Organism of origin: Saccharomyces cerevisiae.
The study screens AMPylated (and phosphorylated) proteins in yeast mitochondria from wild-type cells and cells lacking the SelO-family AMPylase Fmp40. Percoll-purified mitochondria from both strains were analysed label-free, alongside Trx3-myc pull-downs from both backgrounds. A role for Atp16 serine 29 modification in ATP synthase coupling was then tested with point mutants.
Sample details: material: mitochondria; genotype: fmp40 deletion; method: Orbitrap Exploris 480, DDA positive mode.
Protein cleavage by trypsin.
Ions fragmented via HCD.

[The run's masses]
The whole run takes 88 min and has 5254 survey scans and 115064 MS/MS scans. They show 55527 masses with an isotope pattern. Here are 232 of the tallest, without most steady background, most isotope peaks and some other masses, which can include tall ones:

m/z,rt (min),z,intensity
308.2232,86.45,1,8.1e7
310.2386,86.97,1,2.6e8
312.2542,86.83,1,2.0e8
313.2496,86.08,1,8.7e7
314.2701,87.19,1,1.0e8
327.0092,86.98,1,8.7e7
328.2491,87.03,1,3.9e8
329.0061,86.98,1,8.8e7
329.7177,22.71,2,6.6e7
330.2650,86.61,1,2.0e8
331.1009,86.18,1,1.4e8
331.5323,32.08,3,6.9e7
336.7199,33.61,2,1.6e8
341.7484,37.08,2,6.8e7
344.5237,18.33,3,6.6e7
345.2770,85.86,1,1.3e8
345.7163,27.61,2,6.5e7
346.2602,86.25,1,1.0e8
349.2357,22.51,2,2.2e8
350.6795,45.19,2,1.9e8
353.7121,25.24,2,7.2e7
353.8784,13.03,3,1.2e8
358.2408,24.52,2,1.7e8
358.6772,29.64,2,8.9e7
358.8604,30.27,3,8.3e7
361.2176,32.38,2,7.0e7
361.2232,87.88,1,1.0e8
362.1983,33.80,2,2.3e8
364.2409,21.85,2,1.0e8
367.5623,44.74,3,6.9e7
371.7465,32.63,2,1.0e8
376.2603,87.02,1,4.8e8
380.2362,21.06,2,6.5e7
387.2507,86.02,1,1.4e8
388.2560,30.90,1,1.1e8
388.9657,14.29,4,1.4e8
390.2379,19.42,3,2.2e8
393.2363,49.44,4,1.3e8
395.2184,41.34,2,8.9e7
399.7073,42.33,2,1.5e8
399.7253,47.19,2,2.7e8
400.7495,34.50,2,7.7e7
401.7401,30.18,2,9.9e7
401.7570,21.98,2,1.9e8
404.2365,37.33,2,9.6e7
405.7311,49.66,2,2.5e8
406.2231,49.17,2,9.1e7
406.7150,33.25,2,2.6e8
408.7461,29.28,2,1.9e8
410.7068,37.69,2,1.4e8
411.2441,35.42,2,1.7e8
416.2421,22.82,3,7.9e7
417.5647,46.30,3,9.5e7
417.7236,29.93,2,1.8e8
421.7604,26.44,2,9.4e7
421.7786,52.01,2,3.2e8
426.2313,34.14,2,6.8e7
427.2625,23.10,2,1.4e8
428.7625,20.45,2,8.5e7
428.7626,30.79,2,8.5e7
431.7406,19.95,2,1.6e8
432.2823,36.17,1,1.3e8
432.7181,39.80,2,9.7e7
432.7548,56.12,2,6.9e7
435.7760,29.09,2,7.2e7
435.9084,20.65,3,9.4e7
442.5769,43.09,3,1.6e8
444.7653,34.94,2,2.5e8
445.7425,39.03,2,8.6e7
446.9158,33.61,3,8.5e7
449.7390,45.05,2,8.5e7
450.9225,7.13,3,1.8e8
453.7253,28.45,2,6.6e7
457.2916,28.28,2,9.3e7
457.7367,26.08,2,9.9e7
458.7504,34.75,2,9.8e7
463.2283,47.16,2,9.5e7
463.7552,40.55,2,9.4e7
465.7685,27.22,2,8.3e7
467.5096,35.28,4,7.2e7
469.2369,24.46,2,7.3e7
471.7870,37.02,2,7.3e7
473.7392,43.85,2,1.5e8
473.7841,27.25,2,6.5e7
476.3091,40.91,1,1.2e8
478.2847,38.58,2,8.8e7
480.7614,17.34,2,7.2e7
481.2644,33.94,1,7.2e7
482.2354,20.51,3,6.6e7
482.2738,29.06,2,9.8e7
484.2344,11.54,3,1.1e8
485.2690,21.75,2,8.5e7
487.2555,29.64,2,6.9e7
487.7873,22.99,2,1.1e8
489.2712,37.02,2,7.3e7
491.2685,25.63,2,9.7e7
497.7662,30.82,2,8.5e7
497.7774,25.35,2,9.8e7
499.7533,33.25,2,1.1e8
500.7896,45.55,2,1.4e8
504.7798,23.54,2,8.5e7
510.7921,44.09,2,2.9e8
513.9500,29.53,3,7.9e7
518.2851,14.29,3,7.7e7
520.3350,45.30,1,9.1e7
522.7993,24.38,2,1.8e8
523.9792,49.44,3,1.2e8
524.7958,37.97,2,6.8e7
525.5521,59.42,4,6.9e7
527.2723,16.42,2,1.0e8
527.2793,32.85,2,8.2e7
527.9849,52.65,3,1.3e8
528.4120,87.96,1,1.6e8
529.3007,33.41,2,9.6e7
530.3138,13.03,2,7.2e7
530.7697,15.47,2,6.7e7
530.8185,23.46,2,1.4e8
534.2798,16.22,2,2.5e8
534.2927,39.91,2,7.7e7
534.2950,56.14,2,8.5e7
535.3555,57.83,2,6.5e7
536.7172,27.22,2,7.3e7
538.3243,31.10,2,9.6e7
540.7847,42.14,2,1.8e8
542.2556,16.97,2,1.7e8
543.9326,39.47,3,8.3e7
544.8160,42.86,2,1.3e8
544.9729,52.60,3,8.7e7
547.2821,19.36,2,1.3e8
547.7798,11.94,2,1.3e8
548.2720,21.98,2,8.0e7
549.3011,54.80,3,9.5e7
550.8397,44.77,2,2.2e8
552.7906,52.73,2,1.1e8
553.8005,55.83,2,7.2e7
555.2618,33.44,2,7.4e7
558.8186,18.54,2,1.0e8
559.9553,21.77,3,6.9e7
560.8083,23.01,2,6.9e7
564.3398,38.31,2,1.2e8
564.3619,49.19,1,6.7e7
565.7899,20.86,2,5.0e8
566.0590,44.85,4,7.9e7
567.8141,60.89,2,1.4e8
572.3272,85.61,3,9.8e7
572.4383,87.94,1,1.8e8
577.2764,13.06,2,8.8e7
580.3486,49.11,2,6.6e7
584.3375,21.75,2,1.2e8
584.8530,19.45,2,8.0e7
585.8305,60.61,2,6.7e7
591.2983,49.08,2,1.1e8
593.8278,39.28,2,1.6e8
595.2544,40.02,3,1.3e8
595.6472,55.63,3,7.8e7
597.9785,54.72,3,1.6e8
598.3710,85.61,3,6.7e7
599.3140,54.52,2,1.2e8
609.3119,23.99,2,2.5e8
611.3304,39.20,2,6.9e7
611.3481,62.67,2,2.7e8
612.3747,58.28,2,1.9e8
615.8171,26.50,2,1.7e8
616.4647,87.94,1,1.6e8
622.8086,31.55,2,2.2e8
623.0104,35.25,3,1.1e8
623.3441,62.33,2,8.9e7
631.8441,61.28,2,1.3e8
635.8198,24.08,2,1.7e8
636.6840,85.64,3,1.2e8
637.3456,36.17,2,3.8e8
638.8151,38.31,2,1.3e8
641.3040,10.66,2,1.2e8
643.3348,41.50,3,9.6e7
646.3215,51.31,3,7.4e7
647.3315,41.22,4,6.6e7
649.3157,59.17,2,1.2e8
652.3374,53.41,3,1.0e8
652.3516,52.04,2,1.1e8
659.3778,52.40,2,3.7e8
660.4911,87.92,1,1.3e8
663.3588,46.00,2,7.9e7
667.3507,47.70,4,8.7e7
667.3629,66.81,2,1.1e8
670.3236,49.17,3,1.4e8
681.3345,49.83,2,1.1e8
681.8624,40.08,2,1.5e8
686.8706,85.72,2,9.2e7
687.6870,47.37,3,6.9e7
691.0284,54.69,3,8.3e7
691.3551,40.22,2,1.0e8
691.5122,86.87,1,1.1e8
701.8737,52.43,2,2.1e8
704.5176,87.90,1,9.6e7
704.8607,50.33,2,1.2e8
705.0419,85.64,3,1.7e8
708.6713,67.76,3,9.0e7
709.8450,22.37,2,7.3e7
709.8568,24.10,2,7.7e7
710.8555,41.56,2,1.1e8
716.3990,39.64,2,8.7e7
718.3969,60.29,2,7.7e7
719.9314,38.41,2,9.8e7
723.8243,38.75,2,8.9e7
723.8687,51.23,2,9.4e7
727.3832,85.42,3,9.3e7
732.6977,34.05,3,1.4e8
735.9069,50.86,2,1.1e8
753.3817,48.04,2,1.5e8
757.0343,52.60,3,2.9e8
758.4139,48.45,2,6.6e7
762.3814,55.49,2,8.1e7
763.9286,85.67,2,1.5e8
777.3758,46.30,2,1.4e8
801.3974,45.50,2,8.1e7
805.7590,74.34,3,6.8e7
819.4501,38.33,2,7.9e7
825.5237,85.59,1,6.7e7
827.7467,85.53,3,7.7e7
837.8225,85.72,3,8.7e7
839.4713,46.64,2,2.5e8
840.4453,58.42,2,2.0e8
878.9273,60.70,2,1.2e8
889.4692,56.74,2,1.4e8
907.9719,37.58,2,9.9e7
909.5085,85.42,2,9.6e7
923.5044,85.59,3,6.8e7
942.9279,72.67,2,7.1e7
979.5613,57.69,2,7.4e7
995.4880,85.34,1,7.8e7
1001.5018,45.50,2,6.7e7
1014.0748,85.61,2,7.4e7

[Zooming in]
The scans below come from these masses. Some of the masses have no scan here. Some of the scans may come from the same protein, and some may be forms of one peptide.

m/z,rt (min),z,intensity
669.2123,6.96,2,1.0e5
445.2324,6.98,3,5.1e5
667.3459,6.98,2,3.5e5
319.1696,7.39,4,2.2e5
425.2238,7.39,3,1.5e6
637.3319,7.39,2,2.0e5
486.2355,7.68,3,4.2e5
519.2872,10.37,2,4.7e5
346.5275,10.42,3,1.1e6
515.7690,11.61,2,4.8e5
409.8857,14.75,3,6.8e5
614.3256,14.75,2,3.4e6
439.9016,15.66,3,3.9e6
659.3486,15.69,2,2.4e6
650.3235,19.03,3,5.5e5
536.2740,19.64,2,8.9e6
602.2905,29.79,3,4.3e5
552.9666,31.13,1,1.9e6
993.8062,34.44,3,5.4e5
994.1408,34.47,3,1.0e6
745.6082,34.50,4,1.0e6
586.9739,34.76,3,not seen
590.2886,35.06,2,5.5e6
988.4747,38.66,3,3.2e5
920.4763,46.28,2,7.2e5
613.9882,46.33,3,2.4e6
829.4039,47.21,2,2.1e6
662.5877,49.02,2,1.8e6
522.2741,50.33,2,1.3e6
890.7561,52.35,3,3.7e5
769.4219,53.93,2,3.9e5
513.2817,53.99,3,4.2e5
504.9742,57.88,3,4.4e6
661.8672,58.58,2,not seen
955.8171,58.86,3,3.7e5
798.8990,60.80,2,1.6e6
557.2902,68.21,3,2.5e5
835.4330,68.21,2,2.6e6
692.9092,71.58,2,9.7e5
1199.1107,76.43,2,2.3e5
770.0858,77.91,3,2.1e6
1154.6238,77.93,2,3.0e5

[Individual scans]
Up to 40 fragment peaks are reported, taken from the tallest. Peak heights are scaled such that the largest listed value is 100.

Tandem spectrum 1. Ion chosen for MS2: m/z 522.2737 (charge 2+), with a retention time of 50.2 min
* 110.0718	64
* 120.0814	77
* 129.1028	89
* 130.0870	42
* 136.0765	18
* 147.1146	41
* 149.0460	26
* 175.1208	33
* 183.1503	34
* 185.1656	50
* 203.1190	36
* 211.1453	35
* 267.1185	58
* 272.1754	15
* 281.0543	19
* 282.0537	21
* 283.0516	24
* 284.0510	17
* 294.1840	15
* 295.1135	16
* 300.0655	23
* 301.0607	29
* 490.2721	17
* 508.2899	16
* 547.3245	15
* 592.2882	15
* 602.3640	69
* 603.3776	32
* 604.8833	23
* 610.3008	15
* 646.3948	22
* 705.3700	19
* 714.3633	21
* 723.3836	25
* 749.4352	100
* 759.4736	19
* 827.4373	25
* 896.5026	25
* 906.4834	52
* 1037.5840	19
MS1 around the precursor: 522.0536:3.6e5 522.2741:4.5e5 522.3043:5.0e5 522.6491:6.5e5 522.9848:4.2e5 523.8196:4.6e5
Peptide candidates:
1. M[Oxidation]FFSQVLR, probability 99%
Assigned peaks:
m/z 120.0814: F immonium
m/z 175.1208: y1
m/z 267.1185: a2
m/z 295.1135: b2
m/z 490.2721: p-CH4SO++
m/z 602.3640: y5
m/z 749.4352: y6
m/z 896.5026: y7

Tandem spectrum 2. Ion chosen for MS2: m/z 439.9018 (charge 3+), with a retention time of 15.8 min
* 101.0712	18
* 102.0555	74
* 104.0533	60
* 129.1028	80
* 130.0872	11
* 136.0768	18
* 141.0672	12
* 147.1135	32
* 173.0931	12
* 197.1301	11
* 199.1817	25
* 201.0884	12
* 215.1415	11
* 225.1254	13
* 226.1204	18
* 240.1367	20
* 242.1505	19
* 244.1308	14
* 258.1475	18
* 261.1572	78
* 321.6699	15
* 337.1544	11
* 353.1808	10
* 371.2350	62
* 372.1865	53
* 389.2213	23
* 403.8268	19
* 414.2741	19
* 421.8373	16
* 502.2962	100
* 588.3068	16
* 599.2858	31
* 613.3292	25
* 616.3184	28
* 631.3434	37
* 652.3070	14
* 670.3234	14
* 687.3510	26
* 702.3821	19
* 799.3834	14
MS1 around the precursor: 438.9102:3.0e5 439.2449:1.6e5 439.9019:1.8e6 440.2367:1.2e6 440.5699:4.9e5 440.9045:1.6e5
Peptide candidates:
1. KELMNAELQNK, probability 99%
Assigned peaks:
m/z 101.0712: Q immonium
m/z 102.0555: E immonium
m/z 104.0533: M immonium
m/z 129.1028: y1-H2O
m/z 130.0872: y1-NH3
m/z 147.1135: y1
m/z 173.0931: internal-AE-CO
m/z 201.0884: internal-AE
m/z 240.1367: b2-H2O
m/z 242.1505: internal-LQ
m/z 244.1308: y2-NH3
m/z 258.1475: b2
m/z 261.1572: y2
m/z 371.2350: b3
m/z 372.1865: y3-NH3
m/z 389.2213: y3
m/z 502.2962: y4
m/z 599.2858: b5-NH3
m/z 613.3292: y5-H2O
m/z 616.3184: b5
m/z 631.3434: y5
m/z 670.3234: b6-NH3
m/z 687.3510: b6
m/z 702.3821: y6
m/z 799.3834: y7-NH3

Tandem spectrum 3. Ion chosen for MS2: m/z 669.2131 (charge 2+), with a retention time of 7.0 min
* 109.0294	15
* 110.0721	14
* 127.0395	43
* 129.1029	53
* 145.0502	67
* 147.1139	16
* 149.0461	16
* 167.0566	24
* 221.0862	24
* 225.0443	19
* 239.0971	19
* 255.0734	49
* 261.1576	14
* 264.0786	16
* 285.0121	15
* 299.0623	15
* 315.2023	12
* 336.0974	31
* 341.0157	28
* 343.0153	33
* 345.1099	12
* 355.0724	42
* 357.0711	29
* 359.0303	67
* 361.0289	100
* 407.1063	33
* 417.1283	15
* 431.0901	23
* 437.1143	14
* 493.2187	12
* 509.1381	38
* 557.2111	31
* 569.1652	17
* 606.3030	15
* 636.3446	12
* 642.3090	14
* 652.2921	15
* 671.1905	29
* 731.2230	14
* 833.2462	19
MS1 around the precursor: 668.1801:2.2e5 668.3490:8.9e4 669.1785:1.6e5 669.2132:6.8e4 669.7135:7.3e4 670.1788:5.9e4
Peptide candidates: none found

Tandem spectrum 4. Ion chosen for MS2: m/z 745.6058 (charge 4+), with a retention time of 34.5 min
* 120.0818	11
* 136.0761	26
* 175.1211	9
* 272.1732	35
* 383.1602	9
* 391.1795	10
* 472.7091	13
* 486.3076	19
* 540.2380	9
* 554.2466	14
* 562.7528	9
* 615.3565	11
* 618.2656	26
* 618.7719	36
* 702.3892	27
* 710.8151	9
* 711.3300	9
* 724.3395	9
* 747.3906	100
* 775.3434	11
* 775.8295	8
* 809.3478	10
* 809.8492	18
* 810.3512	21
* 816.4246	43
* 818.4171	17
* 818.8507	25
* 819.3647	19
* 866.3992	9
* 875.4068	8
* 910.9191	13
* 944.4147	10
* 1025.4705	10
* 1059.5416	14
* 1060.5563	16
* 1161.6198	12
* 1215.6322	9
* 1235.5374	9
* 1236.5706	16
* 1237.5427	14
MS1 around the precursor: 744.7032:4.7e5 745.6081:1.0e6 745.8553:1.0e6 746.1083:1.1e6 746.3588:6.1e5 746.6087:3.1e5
Peptide candidates:
1. HRDAPGM[Oxidation]YYQPSESIATGSVNSETIPR, probability 90%
Assigned peaks:
m/z 136.0761: Y immonium
m/z 175.1211: y1
m/z 272.1732: y2
m/z 391.1795: b7++
m/z 472.7091: b8++
m/z 486.3076: y4
m/z 554.2466: b9++
m/z 615.3565: y5
m/z 618.2656: b10++
m/z 618.7719: b10++ isotope
m/z 702.3892: y6
m/z 809.3478: b14-H2O++
m/z 809.8492: b14-NH3++
m/z 810.3512: b14-NH3++ isotope
m/z 816.4246: y7
m/z 866.3992: b15-NH3++
m/z 944.4147: b8
m/z 1059.5416: y10
m/z 1235.5374: b10

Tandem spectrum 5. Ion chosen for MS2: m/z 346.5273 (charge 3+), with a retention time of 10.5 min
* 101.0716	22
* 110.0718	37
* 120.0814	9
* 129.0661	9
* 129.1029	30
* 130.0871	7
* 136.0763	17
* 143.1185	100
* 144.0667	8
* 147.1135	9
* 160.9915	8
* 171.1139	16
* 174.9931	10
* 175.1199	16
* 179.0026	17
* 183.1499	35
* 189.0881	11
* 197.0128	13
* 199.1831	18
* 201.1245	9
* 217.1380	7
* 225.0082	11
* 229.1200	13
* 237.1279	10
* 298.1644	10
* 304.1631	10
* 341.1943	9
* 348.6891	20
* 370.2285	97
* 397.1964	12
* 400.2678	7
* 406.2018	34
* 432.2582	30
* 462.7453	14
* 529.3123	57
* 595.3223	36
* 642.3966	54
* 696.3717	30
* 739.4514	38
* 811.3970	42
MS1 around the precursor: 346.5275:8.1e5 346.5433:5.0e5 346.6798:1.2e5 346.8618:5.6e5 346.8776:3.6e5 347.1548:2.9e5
Peptide candidates:
1. LIDTYKER, probability 99%
Assigned peaks:
m/z 136.0763: Y immonium
m/z 175.1199: y1
m/z 199.1831: a2
m/z 298.1644: y4++
m/z 304.1631: y2
m/z 348.6891: y5++
m/z 397.1964: y6-H2O++
m/z 406.2018: y6++
m/z 432.2582: y3
m/z 462.7453: y7++
m/z 595.3223: y4
m/z 696.3717: y5
m/z 811.3970: y6

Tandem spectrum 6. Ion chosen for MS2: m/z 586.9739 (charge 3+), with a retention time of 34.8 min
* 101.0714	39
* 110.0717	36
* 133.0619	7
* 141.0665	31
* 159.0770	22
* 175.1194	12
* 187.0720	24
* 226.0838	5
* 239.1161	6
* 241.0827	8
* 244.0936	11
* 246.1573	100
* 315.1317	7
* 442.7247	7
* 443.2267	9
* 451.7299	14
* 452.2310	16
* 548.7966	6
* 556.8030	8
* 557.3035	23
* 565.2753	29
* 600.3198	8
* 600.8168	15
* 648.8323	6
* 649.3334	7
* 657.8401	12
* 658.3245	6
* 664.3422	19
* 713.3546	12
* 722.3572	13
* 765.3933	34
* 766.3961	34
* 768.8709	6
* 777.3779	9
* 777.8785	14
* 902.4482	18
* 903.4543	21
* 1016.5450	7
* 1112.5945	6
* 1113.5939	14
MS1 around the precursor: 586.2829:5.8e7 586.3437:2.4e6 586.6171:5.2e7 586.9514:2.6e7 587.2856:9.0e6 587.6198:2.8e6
Peptide candidates:
1. FSLPAPEAAQNNWKGK with an M+1 precursor, probability 35%
2. something else, probability 65%
Assigned peaks:
m/z 101.0714: Q immonium
m/z 648.8323: y12-NH3++
m/z 649.3334: y12-NH3++ isotope
m/z 768.8709: b14-H2O++
m/z 777.8785: b14++
m/z 1016.5450: y9

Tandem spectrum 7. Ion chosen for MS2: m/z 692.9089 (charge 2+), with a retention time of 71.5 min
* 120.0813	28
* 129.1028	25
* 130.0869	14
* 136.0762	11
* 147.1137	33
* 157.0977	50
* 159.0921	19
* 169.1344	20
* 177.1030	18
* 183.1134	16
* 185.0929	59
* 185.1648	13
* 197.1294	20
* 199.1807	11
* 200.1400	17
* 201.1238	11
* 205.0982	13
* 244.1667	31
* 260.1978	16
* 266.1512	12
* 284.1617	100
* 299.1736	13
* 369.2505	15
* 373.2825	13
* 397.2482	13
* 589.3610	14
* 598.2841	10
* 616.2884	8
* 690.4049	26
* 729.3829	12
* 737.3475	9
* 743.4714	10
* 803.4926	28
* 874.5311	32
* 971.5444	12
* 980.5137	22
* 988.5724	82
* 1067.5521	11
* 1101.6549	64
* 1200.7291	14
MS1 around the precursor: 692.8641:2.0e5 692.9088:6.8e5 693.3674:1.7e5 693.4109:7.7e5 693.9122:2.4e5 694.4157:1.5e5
Peptide candidates:
1. SPVINALTSEILK, probability 99%
Assigned peaks:
m/z 129.1028: y1-H2O
m/z 130.0869: y1-NH3
m/z 147.1137: y1
m/z 157.0977: a2
m/z 169.1344: internal-PV-CO
m/z 185.0929: b2
m/z 197.1294: internal-PV
m/z 260.1978: y2
m/z 266.1512: b3-H2O
m/z 284.1617: b3
m/z 299.1736: internal-INA
m/z 369.2505: a4
m/z 373.2825: y3
m/z 397.2482: b4
m/z 589.3610: y5
m/z 690.4049: y6
m/z 803.4926: y7
m/z 874.5311: y8
m/z 971.5444: y9-NH3
m/z 988.5724: y9
m/z 1101.6549: y10
m/z 1200.7291: y11

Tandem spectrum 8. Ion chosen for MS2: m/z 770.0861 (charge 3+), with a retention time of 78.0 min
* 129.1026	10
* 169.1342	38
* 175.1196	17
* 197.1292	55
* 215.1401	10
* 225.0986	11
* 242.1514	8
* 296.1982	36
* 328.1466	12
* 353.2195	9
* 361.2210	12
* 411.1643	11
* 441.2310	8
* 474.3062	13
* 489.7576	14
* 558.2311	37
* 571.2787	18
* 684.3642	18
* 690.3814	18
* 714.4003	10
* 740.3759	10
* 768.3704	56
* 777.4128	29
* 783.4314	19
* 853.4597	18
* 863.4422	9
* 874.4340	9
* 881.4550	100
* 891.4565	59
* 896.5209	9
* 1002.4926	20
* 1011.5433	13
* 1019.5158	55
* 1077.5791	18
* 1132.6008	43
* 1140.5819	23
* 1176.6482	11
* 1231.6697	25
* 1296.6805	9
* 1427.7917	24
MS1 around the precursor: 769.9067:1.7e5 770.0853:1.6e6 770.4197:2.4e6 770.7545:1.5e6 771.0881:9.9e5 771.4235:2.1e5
Peptide candidates:
1. SHGEFPLIPVVLQNSSELSVR, probability 99%
Assigned peaks:
m/z 169.1342: internal-PV-CO
m/z 175.1196: y1
m/z 197.1292: internal-PV
m/z 225.0986: b2
m/z 242.1514: internal-LQ
m/z 296.1982: internal-PVV
m/z 328.1466: b6++
m/z 361.2210: y3
m/z 411.1643: b4
m/z 441.2310: b8++
m/z 474.3062: y4
m/z 489.7576: b9++
m/z 558.2311: b5
m/z 690.3814: y6
m/z 714.4003: y13++
m/z 740.3759: a7
m/z 768.3704: b7
m/z 777.4128: y7
m/z 853.4597: b16++
m/z 863.4422: b8-H2O
m/z 874.4340: y8-NH3
m/z 881.4550: b8
m/z 891.4565: y8
m/z 1002.4926: y9-NH3
m/z 1019.5158: y9
m/z 1077.5791: b10
m/z 1132.6008: y10
m/z 1176.6482: b11
m/z 1231.6697: y11
m/z 1427.7917: y13

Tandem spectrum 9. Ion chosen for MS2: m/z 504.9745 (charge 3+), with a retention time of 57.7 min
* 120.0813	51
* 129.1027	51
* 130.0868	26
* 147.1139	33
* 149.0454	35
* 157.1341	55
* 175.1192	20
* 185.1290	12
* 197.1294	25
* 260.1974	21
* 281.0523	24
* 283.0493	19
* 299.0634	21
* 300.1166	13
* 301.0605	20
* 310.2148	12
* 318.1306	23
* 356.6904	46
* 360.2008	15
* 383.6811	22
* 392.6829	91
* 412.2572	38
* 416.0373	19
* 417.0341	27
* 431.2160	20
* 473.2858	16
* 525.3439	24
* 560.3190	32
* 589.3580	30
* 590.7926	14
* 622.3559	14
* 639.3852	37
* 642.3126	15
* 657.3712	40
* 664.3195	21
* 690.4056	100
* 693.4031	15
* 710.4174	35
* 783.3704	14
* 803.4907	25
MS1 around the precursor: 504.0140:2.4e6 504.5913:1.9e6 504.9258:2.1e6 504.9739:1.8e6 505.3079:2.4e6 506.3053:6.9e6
Against scan 7, the neutral mass is about 128.10 Da heavier. The peaks in common include that scan's y1, y2, y5, y6 and y7. Shifted by that mass: that scan's b3 to 412.2572 (b4 here), b4 to 525.3439 (b5 here).
Peptide candidates:
1. KSPVINALTSEILK, probability 99%
Assigned peaks:
m/z 129.1027: y1-H2O
m/z 130.0868: y1-NH3
m/z 147.1139: y1
m/z 260.1974: y2
m/z 310.2148: internal-PVI
m/z 318.1306: internal-TSE
m/z 412.2572: b4
m/z 431.2160: internal-LTSE
m/z 525.3439: b5
m/z 589.3580: y5
m/z 622.3559: b6-NH3
m/z 639.3852: b6
m/z 690.4056: y6
m/z 710.4174: b7
m/z 803.4907: y7

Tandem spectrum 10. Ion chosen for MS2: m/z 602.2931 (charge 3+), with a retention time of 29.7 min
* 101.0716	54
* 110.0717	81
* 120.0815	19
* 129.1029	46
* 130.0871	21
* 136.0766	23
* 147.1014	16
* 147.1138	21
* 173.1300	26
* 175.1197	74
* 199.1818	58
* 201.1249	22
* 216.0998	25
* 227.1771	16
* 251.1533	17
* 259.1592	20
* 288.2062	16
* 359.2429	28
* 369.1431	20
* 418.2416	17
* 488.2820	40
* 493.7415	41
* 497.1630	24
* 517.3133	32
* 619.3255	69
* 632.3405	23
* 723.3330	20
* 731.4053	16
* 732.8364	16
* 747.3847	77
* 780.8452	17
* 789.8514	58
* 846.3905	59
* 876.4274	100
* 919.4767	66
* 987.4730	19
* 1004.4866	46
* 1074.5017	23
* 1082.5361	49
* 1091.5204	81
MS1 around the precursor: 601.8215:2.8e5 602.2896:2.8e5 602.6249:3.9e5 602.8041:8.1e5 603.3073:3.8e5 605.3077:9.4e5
Peptide candidates:
1. ILDEDHYGMVDVKDR, probability 99%
Assigned peaks:
m/z 110.0717: H immonium
m/z 136.0766: Y immonium
m/z 175.1197: y1
m/z 199.1818: a2
m/z 227.1771: b2
m/z 259.1592: y4++
m/z 418.2416: y3
m/z 497.1630: internal-DEDH
m/z 517.3133: y4
m/z 632.3405: y5
m/z 723.3330: b6
m/z 731.4053: y6
m/z 780.8452: y13-H2O++
m/z 789.8514: y13++
m/z 846.3905: y14++
m/z 919.4767: y8
m/z 1082.5361: y9

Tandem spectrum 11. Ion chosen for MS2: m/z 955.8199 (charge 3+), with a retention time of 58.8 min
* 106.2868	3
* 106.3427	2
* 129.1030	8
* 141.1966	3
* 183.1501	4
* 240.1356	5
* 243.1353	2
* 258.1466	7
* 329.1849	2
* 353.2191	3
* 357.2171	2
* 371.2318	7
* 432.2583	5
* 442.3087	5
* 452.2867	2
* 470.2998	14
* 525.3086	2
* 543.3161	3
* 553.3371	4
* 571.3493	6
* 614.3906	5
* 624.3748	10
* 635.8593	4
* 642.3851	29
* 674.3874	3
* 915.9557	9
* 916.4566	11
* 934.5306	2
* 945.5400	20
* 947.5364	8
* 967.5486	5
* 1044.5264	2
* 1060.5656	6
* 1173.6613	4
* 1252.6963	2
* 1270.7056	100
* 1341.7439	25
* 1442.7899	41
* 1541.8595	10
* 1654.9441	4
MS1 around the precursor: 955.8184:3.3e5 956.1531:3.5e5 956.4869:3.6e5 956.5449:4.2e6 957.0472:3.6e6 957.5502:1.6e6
Peptide candidates:
1. YGISPLFVSMVSKPSEQHVQIM[Oxidation]ESR, probability 35%
2. YGISPLFVSM[Oxidation]VSKPSEQHVQIMESR, probability 25%
3. something else, probability 40%
The peaks do not settle the modification site.
Assigned peaks (best match):
m/z 1044.5264: y18++

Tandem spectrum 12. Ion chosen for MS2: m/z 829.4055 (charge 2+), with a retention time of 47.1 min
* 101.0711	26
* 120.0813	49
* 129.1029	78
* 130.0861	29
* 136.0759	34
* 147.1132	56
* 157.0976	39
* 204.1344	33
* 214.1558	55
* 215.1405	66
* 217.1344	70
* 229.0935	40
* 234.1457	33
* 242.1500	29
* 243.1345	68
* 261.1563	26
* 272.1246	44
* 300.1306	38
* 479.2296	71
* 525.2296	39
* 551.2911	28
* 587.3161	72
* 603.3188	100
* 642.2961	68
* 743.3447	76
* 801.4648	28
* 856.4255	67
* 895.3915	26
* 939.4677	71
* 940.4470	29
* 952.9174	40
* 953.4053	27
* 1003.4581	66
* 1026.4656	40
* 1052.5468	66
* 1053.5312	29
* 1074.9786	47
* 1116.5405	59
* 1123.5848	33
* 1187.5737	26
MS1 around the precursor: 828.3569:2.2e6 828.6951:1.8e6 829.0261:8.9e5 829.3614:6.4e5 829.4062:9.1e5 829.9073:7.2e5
Peptide candidates:
1. LENNALM[Oxidation]LTYGGMSK, probability 99%
Assigned peaks:
m/z 129.1029: y1-H2O
m/z 130.0861: y1-NH3
m/z 136.0759: Y immonium
m/z 147.1132: y1
m/z 215.1405: a2
m/z 234.1457: y2
m/z 243.1345: b2
m/z 300.1306: internal-NNA
m/z 479.2296: y5
m/z 525.2296: b5-NH3
m/z 642.2961: y6
m/z 743.3447: y7
m/z 856.4255: y8
m/z 939.4677: y9-CH4SO
m/z 1003.4581: y9
m/z 1052.5468: y10-CH4SO
m/z 1116.5405: y10
m/z 1123.5848: y11-CH4SO
m/z 1187.5737: y11

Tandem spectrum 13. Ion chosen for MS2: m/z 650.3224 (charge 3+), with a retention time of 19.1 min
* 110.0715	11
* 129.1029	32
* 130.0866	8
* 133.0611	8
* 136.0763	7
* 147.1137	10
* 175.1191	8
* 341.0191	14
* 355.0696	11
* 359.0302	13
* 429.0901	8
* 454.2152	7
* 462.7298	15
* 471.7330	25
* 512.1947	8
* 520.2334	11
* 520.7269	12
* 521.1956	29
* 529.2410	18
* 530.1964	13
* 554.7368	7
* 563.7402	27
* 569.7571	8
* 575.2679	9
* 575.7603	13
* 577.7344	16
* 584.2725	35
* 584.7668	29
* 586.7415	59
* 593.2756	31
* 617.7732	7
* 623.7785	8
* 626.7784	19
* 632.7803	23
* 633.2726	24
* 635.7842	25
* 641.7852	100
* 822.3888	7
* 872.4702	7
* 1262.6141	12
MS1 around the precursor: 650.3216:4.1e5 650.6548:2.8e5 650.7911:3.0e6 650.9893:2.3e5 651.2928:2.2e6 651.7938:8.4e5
Peptide candidates: no reliable match

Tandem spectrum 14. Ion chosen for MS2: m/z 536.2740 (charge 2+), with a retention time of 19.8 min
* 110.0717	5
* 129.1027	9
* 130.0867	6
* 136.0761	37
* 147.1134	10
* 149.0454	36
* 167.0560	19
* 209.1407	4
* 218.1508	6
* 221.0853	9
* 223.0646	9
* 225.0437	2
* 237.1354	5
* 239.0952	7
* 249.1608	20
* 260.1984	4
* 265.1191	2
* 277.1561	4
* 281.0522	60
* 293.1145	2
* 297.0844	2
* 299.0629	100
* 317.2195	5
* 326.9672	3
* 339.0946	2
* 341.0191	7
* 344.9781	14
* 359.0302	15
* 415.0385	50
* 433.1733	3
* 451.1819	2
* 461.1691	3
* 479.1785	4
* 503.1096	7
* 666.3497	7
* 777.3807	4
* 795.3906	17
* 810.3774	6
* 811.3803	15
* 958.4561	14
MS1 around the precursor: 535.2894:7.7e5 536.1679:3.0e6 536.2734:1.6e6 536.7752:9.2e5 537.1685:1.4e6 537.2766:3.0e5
Peptide candidates:
1. IYEEGYVAK, probability 99%
Assigned peaks:
m/z 129.1027: y1-H2O
m/z 130.0867: y1-NH3
m/z 136.0761: Y immonium
m/z 147.1134: y1
m/z 218.1508: y2
m/z 249.1608: a2
m/z 277.1561: b2
m/z 317.2195: y3
m/z 479.1785: internal-YEEG
m/z 666.3497: y6
m/z 777.3807: y7-H2O
m/z 795.3906: y7
m/z 958.4561: y8

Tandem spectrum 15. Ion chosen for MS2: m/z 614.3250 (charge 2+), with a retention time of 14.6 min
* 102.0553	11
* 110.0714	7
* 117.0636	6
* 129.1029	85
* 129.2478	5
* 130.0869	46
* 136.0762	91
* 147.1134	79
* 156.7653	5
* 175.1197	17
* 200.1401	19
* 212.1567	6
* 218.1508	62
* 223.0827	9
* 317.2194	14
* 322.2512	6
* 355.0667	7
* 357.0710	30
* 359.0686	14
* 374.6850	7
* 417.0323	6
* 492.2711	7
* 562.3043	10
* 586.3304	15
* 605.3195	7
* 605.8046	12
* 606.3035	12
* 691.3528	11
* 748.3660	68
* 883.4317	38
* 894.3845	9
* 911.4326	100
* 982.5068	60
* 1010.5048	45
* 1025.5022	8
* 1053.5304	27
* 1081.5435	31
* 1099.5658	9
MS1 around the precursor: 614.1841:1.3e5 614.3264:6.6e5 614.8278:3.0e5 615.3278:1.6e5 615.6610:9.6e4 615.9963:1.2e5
Against scan 14, the neutral mass is about 156.10 Da heavier. Shared peaks include that scan's y1, y2 and y3.
Peptide candidates:
1. RIYEEGYVAK, probability 99%
Assigned peaks:
m/z 102.0553: E immonium
m/z 129.1029: y1-H2O
m/z 130.0869: y1-NH3
m/z 136.0762: Y immonium
m/z 147.1134: y1
m/z 200.1401: y2-H2O
m/z 218.1508: y2
m/z 317.2194: y3
m/z 374.6850: b6++
m/z 562.3043: b4
m/z 605.3195: p-H2O++
m/z 605.8046: p-NH3++
m/z 606.3035: p-NH3++ isotope
m/z 691.3528: b5
m/z 748.3660: b6
m/z 883.4317: a7
m/z 894.3845: b7-NH3
m/z 911.4326: b7
m/z 982.5068: a8
m/z 1010.5048: b8
m/z 1053.5304: y9-H2O
m/z 1081.5435: b9

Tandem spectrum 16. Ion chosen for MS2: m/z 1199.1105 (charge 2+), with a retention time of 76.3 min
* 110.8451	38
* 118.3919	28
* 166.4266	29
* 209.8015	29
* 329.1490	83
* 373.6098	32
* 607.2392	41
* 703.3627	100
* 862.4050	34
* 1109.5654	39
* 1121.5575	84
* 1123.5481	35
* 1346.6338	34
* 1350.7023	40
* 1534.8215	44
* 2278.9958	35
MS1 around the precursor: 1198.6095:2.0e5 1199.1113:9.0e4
Peptide candidates:
1. NDVYDVGVLAQITSAFPSKDEK with an M+1 precursor, probability 90%
Assigned peaks:
m/z 329.1490: b3
m/z 607.2392: b5
m/z 703.3627: y6
m/z 862.4050: b8
m/z 1109.5654: y10
m/z 1350.7023: y12
m/z 1534.8215: y14

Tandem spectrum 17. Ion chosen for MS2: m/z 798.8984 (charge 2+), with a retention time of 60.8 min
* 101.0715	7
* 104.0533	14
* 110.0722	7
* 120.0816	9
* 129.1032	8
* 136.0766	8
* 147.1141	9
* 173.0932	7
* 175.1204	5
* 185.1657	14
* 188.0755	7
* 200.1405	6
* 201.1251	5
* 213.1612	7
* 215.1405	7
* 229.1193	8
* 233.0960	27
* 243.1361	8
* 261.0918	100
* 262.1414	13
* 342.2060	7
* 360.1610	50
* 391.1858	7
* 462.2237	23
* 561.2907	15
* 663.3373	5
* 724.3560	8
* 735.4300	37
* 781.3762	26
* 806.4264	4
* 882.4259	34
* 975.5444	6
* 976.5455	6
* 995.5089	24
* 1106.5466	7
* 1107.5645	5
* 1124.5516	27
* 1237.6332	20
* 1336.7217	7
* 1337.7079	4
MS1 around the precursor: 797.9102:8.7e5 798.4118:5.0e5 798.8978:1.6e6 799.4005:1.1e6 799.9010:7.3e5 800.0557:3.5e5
Peptide candidates:
1. MEVIELTGYVAEDK, probability 99%
Assigned peaks:
m/z 104.0533: M immonium
m/z 129.1032: y1-H2O
m/z 136.0766: Y immonium
m/z 147.1141: y1
m/z 185.1657: internal-VI-CO
m/z 201.1251: internal-EV-CO
m/z 213.1612: internal-VI
m/z 215.1405: internal-LT
m/z 229.1193: internal-EV
m/z 233.0960: a2
m/z 243.1361: internal-IE
m/z 261.0918: b2
m/z 262.1414: y2
m/z 342.2060: internal-EVI
m/z 360.1610: b3
m/z 391.1858: y3
m/z 462.2237: y4
m/z 561.2907: y5
m/z 724.3560: y6
m/z 781.3762: y7
m/z 882.4259: y8
m/z 995.5089: y9
m/z 1106.5466: y10-H2O
m/z 1124.5516: y10
m/z 1237.6332: y11
m/z 1336.7217: y12

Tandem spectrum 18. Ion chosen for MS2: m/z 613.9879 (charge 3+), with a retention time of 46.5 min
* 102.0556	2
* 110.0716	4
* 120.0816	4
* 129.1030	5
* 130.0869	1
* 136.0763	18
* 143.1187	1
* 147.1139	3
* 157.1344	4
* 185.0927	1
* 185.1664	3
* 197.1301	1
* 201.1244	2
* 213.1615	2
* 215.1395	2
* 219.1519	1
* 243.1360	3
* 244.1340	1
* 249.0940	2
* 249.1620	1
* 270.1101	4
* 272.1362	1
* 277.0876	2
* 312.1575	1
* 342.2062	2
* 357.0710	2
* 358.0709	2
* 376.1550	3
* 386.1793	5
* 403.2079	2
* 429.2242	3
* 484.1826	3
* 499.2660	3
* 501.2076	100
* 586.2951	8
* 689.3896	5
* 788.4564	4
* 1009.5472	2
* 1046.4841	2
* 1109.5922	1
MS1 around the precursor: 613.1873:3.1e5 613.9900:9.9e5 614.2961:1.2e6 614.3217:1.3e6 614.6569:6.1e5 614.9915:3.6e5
Peptide candidates:
1. M[Oxidation]EVIELTGYVAEDKVK, probability 90%
Assigned peaks:
m/z 102.0556: E immonium
m/z 129.1030: y1-H2O
m/z 130.0869: y1-NH3
m/z 136.0763: Y immonium
m/z 147.1139: y1
m/z 249.0940: a2
m/z 277.0876: b2
m/z 312.1575: b3-CH4SO
m/z 376.1550: b3
m/z 689.3896: y6
m/z 788.4564: y7
m/z 1109.5922: y10

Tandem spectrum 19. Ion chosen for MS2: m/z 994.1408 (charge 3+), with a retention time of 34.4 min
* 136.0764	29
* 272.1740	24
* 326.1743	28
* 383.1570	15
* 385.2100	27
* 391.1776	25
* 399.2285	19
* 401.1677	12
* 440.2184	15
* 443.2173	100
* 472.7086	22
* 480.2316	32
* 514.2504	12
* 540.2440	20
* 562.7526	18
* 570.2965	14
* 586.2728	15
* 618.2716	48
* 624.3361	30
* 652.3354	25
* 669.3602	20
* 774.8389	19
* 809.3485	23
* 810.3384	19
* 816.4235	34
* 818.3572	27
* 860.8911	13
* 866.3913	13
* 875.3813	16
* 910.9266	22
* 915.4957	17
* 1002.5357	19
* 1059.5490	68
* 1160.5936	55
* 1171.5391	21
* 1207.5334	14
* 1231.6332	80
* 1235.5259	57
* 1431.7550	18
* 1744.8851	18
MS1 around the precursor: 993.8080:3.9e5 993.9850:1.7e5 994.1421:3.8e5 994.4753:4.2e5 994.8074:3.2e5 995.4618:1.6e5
Peptide candidates:
1. HRDAPGM[Oxidation]YYQPSESIATGSVNSETIPR with an M+1 precursor, probability 98%
Assigned peaks:
m/z 136.0764: Y immonium
m/z 272.1740: y2
m/z 391.1776: b7++
m/z 401.1677: internal-PSES
m/z 472.7086: b8++
m/z 480.2316: b4
m/z 618.2716: b10++
m/z 774.8389: b13++
m/z 809.3485: b14-H2O++
m/z 816.4235: y7
m/z 818.3572: b14++
m/z 866.3913: b15-NH3++
m/z 915.4957: y8
m/z 1002.5357: y9
m/z 1059.5490: y10
m/z 1160.5936: y11
m/z 1171.5391: b10-CH4SO
m/z 1207.5334: a10
m/z 1231.6332: y12
m/z 1235.5259: b10
m/z 1431.7550: y14
m/z 1744.8851: y17

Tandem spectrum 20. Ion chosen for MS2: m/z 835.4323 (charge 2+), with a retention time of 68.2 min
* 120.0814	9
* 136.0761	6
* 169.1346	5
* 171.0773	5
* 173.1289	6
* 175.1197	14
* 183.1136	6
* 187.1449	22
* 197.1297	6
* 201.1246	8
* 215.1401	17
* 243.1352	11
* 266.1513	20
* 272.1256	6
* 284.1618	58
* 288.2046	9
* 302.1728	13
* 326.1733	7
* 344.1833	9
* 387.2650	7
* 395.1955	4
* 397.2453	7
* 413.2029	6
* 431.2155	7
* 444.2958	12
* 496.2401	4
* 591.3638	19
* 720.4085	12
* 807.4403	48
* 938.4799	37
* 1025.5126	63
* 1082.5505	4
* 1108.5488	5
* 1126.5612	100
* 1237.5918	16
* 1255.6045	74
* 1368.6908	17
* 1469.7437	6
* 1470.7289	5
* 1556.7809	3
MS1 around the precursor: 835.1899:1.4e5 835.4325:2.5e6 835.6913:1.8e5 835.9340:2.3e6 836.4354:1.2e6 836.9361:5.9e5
Peptide candidates:
1. LSTLETSMSEFGVIR, probability 99%
Assigned peaks:
m/z 120.0814: F immonium
m/z 173.1289: a2
m/z 175.1197: y1
m/z 183.1136: b2-H2O
m/z 187.1449: internal-TL-CO
m/z 197.1297: internal-TL-H2O
m/z 201.1246: b2
m/z 215.1401: internal-TL
m/z 243.1352: internal-LE
m/z 284.1618: b3-H2O
m/z 288.2046: y2
m/z 302.1728: b3
m/z 326.1733: internal-TLE-H2O
m/z 344.1833: internal-TLE
m/z 397.2453: b4-H2O
m/z 431.2155: internal-STLE
m/z 444.2958: y4
m/z 591.3638: y5
m/z 720.4085: y6
m/z 807.4403: y7
m/z 938.4799: y8
m/z 1025.5126: y9
m/z 1108.5488: y10-H2O
m/z 1126.5612: y10
m/z 1237.5918: y11-H2O
m/z 1255.6045: y11
m/z 1368.6908: y12
m/z 1469.7437: y13
m/z 1556.7809: y14

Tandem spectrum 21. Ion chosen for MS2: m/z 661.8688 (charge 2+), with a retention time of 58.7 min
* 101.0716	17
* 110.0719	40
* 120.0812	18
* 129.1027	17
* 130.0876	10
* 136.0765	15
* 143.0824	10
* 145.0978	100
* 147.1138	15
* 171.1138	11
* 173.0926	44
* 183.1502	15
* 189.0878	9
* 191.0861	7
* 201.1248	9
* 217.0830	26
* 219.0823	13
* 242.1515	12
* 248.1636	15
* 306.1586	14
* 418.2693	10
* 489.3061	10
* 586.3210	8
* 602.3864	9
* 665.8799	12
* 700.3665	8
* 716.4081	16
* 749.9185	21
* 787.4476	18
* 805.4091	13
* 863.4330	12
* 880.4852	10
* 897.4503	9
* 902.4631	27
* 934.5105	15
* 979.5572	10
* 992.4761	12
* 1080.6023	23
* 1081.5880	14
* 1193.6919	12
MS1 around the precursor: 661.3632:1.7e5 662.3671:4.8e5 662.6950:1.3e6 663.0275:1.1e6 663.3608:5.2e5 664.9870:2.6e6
Peptide candidates:
1. LGAFFAGSIAVNR, probability 90%
Assigned peaks:
m/z 120.0812: F immonium
m/z 171.1138: b2
m/z 242.1515: b3
m/z 716.4081: y7
m/z 787.4476: y8
m/z 934.5105: y9
m/z 1081.5880: y10

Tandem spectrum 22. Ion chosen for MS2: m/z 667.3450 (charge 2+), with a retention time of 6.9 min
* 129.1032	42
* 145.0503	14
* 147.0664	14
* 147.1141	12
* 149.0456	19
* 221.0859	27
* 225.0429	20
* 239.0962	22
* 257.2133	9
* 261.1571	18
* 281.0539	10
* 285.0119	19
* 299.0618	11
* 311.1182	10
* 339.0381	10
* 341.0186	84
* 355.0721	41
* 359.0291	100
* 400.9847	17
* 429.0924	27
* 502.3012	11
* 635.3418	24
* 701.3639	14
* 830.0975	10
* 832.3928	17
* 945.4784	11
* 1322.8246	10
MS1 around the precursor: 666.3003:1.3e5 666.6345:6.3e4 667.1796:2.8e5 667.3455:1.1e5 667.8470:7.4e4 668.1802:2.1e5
Compared with scan 2, the neutral mass is about 15.99 Da heavier. Recurring here: that scan's y1, y2 and y4.
Peptide candidates:
1. KELM[Oxidation]NAELQNK, probability 90%
Assigned peaks:
m/z 129.1032: y1-H2O
m/z 147.1141: y1
m/z 261.1571: y2
m/z 502.3012: y4
m/z 832.3928: b7
m/z 945.4784: b8

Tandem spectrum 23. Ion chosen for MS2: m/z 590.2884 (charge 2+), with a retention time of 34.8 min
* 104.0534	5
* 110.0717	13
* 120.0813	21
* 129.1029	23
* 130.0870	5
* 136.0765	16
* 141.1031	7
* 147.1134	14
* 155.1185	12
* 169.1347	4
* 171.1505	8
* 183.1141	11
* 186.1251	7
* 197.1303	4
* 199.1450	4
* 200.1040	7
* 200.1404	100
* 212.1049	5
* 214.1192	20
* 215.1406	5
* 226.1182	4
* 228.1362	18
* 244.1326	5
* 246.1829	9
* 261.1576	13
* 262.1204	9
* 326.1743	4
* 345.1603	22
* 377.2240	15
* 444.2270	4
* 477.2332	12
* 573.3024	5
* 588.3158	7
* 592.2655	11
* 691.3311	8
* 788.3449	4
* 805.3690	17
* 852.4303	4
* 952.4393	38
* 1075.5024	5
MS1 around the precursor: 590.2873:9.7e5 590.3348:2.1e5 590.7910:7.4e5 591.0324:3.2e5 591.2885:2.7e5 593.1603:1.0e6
Peptide candidates:
1. NIFNVDSENK, probability 99%
Assigned peaks:
m/z 120.0813: F immonium
m/z 129.1029: y1-H2O
m/z 130.0870: y1-NH3
m/z 147.1134: y1
m/z 186.1251: internal-NV-CO
m/z 200.1404: a2
m/z 214.1192: internal-NV
m/z 228.1362: b2
m/z 244.1326: y2-NH3
m/z 261.1576: y2
m/z 262.1204: internal-FN
m/z 477.2332: y4
m/z 588.3158: b5
m/z 592.2655: y5
m/z 691.3311: y6
m/z 788.3449: y7-NH3
m/z 805.3690: y7
m/z 952.4393: y8

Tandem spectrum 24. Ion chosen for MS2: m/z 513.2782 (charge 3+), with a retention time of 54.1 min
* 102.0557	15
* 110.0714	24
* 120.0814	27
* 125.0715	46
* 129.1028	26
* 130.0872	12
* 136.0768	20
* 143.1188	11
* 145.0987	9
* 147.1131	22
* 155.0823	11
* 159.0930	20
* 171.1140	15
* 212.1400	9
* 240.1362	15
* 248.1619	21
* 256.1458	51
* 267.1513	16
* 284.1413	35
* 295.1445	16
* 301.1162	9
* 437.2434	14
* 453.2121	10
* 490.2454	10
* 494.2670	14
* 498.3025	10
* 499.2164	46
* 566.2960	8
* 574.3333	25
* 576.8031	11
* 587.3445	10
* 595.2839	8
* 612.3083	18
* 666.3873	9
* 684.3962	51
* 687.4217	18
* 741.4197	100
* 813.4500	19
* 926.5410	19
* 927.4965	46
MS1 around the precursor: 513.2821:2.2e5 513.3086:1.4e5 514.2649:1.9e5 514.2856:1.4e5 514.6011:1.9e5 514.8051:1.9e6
Peptide candidates:
1. PTGNEIIESVHLTK, probability 90%
Assigned peaks:
m/z 102.0557: E immonium
m/z 110.0714: H immonium
m/z 129.1028: y1-H2O
m/z 130.0872: y1-NH3
m/z 147.1131: y1
m/z 171.1140: a2
m/z 248.1619: y2
m/z 301.1162: internal-GNE
m/z 453.2121: internal-ESVH
m/z 498.3025: y4
m/z 499.2164: b5
m/z 595.2839: b6-NH3
m/z 612.3083: b6
m/z 666.3873: y6-H2O
m/z 684.3962: y6
m/z 813.4500: y7
m/z 926.5410: y8

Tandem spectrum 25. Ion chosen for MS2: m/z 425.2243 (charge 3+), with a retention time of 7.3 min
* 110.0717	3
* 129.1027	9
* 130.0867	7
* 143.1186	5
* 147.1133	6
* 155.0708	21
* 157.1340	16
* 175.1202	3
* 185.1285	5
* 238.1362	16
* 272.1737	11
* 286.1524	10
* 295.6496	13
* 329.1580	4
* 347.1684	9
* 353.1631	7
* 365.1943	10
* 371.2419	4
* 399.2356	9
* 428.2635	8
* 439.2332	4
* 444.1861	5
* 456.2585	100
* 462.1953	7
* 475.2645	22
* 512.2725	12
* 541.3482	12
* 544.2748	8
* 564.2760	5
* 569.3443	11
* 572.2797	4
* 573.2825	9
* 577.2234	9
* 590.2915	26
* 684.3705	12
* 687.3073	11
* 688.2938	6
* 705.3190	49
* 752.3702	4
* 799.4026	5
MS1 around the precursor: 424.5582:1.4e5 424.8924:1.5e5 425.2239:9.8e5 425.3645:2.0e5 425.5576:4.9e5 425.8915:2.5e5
Peptide candidates:
1. RELGIDDGRDK, probability 99%
Assigned peaks:
m/z 129.1027: y1-H2O
m/z 130.0867: y1-NH3
m/z 147.1133: y1
m/z 238.1362: y4++
m/z 286.1524: b2
m/z 295.6496: y5++
m/z 329.1580: internal-DGR
m/z 353.1631: y6++
m/z 371.2419: a3
m/z 399.2356: b3
m/z 428.2635: a4
m/z 439.2332: b4-NH3
m/z 444.1861: internal-DDGR
m/z 456.2585: b4
m/z 475.2645: y4
m/z 541.3482: a5
m/z 564.2760: b10++
m/z 569.3443: b5
m/z 572.2797: y5-H2O
m/z 590.2915: y5
m/z 684.3705: b6
m/z 687.3073: y6-H2O
m/z 688.2938: y6-NH3
m/z 705.3190: y6
m/z 799.4026: b7

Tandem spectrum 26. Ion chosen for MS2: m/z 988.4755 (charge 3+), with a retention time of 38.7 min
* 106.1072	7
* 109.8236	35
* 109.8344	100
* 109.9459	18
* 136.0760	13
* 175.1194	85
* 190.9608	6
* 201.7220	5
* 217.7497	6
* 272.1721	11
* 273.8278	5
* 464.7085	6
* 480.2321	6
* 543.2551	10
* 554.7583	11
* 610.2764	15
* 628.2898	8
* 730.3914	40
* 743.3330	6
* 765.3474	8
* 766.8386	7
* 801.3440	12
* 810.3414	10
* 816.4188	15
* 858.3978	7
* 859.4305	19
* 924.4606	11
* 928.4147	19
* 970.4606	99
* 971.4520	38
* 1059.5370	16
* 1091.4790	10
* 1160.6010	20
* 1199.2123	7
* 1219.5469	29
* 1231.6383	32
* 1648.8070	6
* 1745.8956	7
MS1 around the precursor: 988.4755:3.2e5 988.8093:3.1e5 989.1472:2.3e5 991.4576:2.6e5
Relative to scan 4, this peptide measures about 15.99 Da lighter. Recurring here: that scan's y1, y2, y7 and y10. Shifted by that mass, divided by the ion's charge: scan 4's b8 to 928.4147, b8++ to 464.7085, b10 to 1219.5469, b10++ to 610.2764.
Peptide candidates:
1. HRDAPGMYYQPSESIATGSVNSETIPR, probability 99%
Assigned peaks:
m/z 136.0760: Y immonium
m/z 175.1194: y1
m/z 272.1721: y2
m/z 464.7085: b8++
m/z 480.2321: b4
m/z 610.2764: b10++
m/z 765.3474: b7
m/z 766.8386: b13++
m/z 801.3440: b14-H2O++
m/z 810.3414: b14++
m/z 816.4188: y7
m/z 928.4147: b8
m/z 1059.5370: y10
m/z 1091.4790: b9
m/z 1160.6010: y11
m/z 1219.5469: b10
m/z 1231.6383: y12

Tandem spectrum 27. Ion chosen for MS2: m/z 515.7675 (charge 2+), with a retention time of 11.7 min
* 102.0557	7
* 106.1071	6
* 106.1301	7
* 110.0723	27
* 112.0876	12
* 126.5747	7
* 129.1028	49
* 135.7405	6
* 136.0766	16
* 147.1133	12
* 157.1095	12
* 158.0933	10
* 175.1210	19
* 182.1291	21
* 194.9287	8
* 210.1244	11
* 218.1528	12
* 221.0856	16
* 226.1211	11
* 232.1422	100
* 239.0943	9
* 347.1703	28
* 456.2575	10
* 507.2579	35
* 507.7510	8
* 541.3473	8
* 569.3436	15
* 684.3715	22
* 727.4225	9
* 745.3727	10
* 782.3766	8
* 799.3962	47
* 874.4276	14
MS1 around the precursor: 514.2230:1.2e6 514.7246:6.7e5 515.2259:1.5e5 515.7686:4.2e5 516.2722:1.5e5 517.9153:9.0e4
Against scan 25, the neutral mass is about 243.13 Da lighter. Shared peaks include scan 25's b4, b5, b6 and b7. Moved by the same mass: that scan's y5 to 347.1703 (y3 here).
Peptide candidates:
1. RELGIDDGR, probability 90%
Assigned peaks:
m/z 102.0557: E immonium
m/z 112.0876: R-NH3 immonium
m/z 157.1095: y1-H2O
m/z 158.0933: y1-NH3
m/z 175.1210: y1
m/z 232.1422: y2
m/z 347.1703: y3
m/z 456.2575: b4
m/z 507.2579: p-NH3++
m/z 541.3473: a5
m/z 569.3436: b5
m/z 684.3715: b6
m/z 782.3766: b7-NH3
m/z 799.3962: b7
m/z 874.4276: y8

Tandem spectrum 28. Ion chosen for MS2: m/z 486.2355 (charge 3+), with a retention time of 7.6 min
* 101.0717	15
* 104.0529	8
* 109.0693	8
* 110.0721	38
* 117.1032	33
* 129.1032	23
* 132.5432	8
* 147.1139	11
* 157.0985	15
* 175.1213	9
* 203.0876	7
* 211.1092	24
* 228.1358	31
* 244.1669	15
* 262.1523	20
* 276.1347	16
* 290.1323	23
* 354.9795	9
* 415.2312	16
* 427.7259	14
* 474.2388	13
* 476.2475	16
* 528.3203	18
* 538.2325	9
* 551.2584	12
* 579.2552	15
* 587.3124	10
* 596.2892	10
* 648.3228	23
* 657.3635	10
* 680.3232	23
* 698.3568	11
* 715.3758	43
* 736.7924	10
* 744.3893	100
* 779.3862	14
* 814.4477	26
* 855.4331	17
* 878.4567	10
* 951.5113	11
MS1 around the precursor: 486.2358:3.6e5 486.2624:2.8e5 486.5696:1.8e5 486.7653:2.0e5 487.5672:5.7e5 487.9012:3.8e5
Peptide candidates:
1. PSEQHVQIM[Oxidation]ESR, probability 99%
Assigned peaks:
m/z 101.0717: Q immonium
m/z 104.0529: M immonium
m/z 110.0721: H immonium
m/z 157.0985: a2
m/z 175.1213: y1
m/z 262.1523: y2
m/z 290.1323: b5++
m/z 538.2325: y4
m/z 551.2584: a5
m/z 579.2552: b5
m/z 648.3228: y11-CH4SO++
m/z 680.3232: y11++
m/z 715.3758: y6-CH4SO
m/z 779.3862: y6
m/z 814.4477: y7-CH4SO
m/z 878.4567: y7
m/z 951.5113: y8-CH4SO

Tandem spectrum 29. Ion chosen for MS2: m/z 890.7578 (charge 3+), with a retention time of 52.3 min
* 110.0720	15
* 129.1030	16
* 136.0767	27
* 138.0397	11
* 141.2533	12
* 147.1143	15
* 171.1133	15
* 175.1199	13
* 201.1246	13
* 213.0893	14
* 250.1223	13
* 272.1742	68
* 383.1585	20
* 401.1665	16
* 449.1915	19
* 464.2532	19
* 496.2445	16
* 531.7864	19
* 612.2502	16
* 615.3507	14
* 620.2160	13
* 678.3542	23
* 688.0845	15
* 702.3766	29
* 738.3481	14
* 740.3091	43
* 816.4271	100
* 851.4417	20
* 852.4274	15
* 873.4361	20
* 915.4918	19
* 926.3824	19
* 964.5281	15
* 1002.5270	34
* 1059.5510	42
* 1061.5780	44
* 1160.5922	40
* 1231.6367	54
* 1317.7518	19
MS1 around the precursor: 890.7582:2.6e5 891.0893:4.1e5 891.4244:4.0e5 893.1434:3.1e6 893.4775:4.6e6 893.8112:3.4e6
Against scan 26, the neutral mass is about 293.15 Da lighter. The peaks in common include that scan's y1, y2, y7, y10, y11 and y12. Moved by the same mass: scan 26's b10 to 926.3824 (b8 here).
Peptide candidates:
1. DAPGMYYQPSESIATGSVNSETIPR, probability 90%
Assigned peaks:
m/z 136.0767: Y immonium
m/z 175.1199: y1
m/z 201.1246: internal-SI
m/z 272.1742: y2
m/z 401.1665: internal-PSES
m/z 449.1915: internal-PGMY
m/z 612.2502: internal-PGMYY
m/z 615.3507: y5
m/z 702.3766: y6
m/z 740.3091: internal-PGMYYQ
m/z 816.4271: y7
m/z 915.4918: y8
m/z 926.3824: b8
m/z 1002.5270: y9
m/z 1059.5510: y10
m/z 1160.5922: y11
m/z 1231.6367: y12

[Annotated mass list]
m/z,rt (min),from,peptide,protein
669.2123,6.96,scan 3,no label,-
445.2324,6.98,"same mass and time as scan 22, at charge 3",KELM[Oxidation]NAELQNK,PIM1
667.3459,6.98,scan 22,KELM[Oxidation]NAELQNK,PIM1
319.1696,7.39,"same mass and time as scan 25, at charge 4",RELGIDDGRDK,PIM1
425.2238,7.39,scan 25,RELGIDDGRDK,PIM1
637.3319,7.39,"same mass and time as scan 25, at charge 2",RELGIDDGRDK,PIM1
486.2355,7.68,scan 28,PSEQHVQIM[Oxidation]ESR,MRPL20
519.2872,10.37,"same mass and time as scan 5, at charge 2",LIDTYKER,PIM1
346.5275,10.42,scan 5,LIDTYKER,PIM1
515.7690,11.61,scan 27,RELGIDDGR,PIM1
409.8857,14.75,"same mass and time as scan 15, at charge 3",RIYEEGYVAK,MIC27
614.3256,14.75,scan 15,RIYEEGYVAK,MIC27
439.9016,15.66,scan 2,KELMNAELQNK,PIM1
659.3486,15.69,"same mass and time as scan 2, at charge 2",KELMNAELQNK,PIM1
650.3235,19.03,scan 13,no label,-
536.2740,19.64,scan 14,IYEEGYVAK,MIC27
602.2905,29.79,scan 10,ILDEDHYGMVDVKDR,PIM1
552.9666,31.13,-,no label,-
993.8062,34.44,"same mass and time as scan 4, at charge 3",HRDAPGM[Oxidation]YYQPSESIATGSVNSETIPR,MRPL20
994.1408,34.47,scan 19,HRDAPGM[Oxidation]YYQPSESIATGSVNSETIPR with an M+1 precursor,MRPL20
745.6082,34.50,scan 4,HRDAPGM[Oxidation]YYQPSESIATGSVNSETIPR,MRPL20
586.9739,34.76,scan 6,FSLPAPEAAQNNWKGK with an M+1 precursor (only a guess),"MSC7, if the peptide is right"
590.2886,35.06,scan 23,NIFNVDSENK,MIC27
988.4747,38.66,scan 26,HRDAPGMYYQPSESIATGSVNSETIPR,MRPL20
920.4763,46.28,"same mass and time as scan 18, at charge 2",M[Oxidation]EVIELTGYVAEDKVK,PIM1
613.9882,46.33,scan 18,M[Oxidation]EVIELTGYVAEDKVK,PIM1
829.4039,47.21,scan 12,LENNALM[Oxidation]LTYGGMSK,ETR1
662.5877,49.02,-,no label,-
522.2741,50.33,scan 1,M[Oxidation]FFSQVLR,COX26
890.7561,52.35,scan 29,DAPGMYYQPSESIATGSVNSETIPR,MRPL20
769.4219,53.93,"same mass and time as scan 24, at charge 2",PTGNEIIESVHLTK,MIC27
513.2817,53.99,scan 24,PTGNEIIESVHLTK,MIC27
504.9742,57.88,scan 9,KSPVINALTSEILK,PIM1
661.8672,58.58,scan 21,LGAFFAGSIAVNR,MIC27
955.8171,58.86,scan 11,YGISPLFVSMVSKPSEQHVQIM[Oxidation]ESR (only a guess),"MRPL20, if the peptide is right"
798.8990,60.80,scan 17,MEVIELTGYVAEDK,PIM1
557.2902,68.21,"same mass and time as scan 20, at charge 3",LSTLETSMSEFGVIR,PIM1
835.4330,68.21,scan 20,LSTLETSMSEFGVIR,PIM1
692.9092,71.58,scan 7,SPVINALTSEILK,PIM1
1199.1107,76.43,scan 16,NDVYDVGVLAQITSAFPSKDEK with an M+1 precursor,PIM1
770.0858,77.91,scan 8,SHGEFPLIPVVLQNSSELSVR,MIC27
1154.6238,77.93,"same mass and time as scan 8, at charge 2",SHGEFPLIPVVLQNSSELSVR,MIC27

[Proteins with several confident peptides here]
- Scans 2, 5, 7, 9, 10, 16, 17, 18, 20, 22, 25 and 27: 11 peptides of Lon protease homolog, mitochondrial (PIM1, P36775). These scans cover residues 241-262, 391-404, 478-488, 515-533, 554-568, 595-609 and 763-778 of its 1133 residues.
- Scans 4, 19, 26, 28 and 29: 3 peptides of Large ribosomal subunit protein mL58 (MRPL20, P22354). These scans cover residues 47-73 and 155-166 of its 195 residues. Scan 11 may belong here too.
- Scans 8, 14, 15, 21, 23 and 24: 6 peptides of MICOS complex subunit MIC27 (MIC27, P50945). These scans cover residues 13-33, 36-49, 90-99, 110-122 and 195-204 of its 234 residues.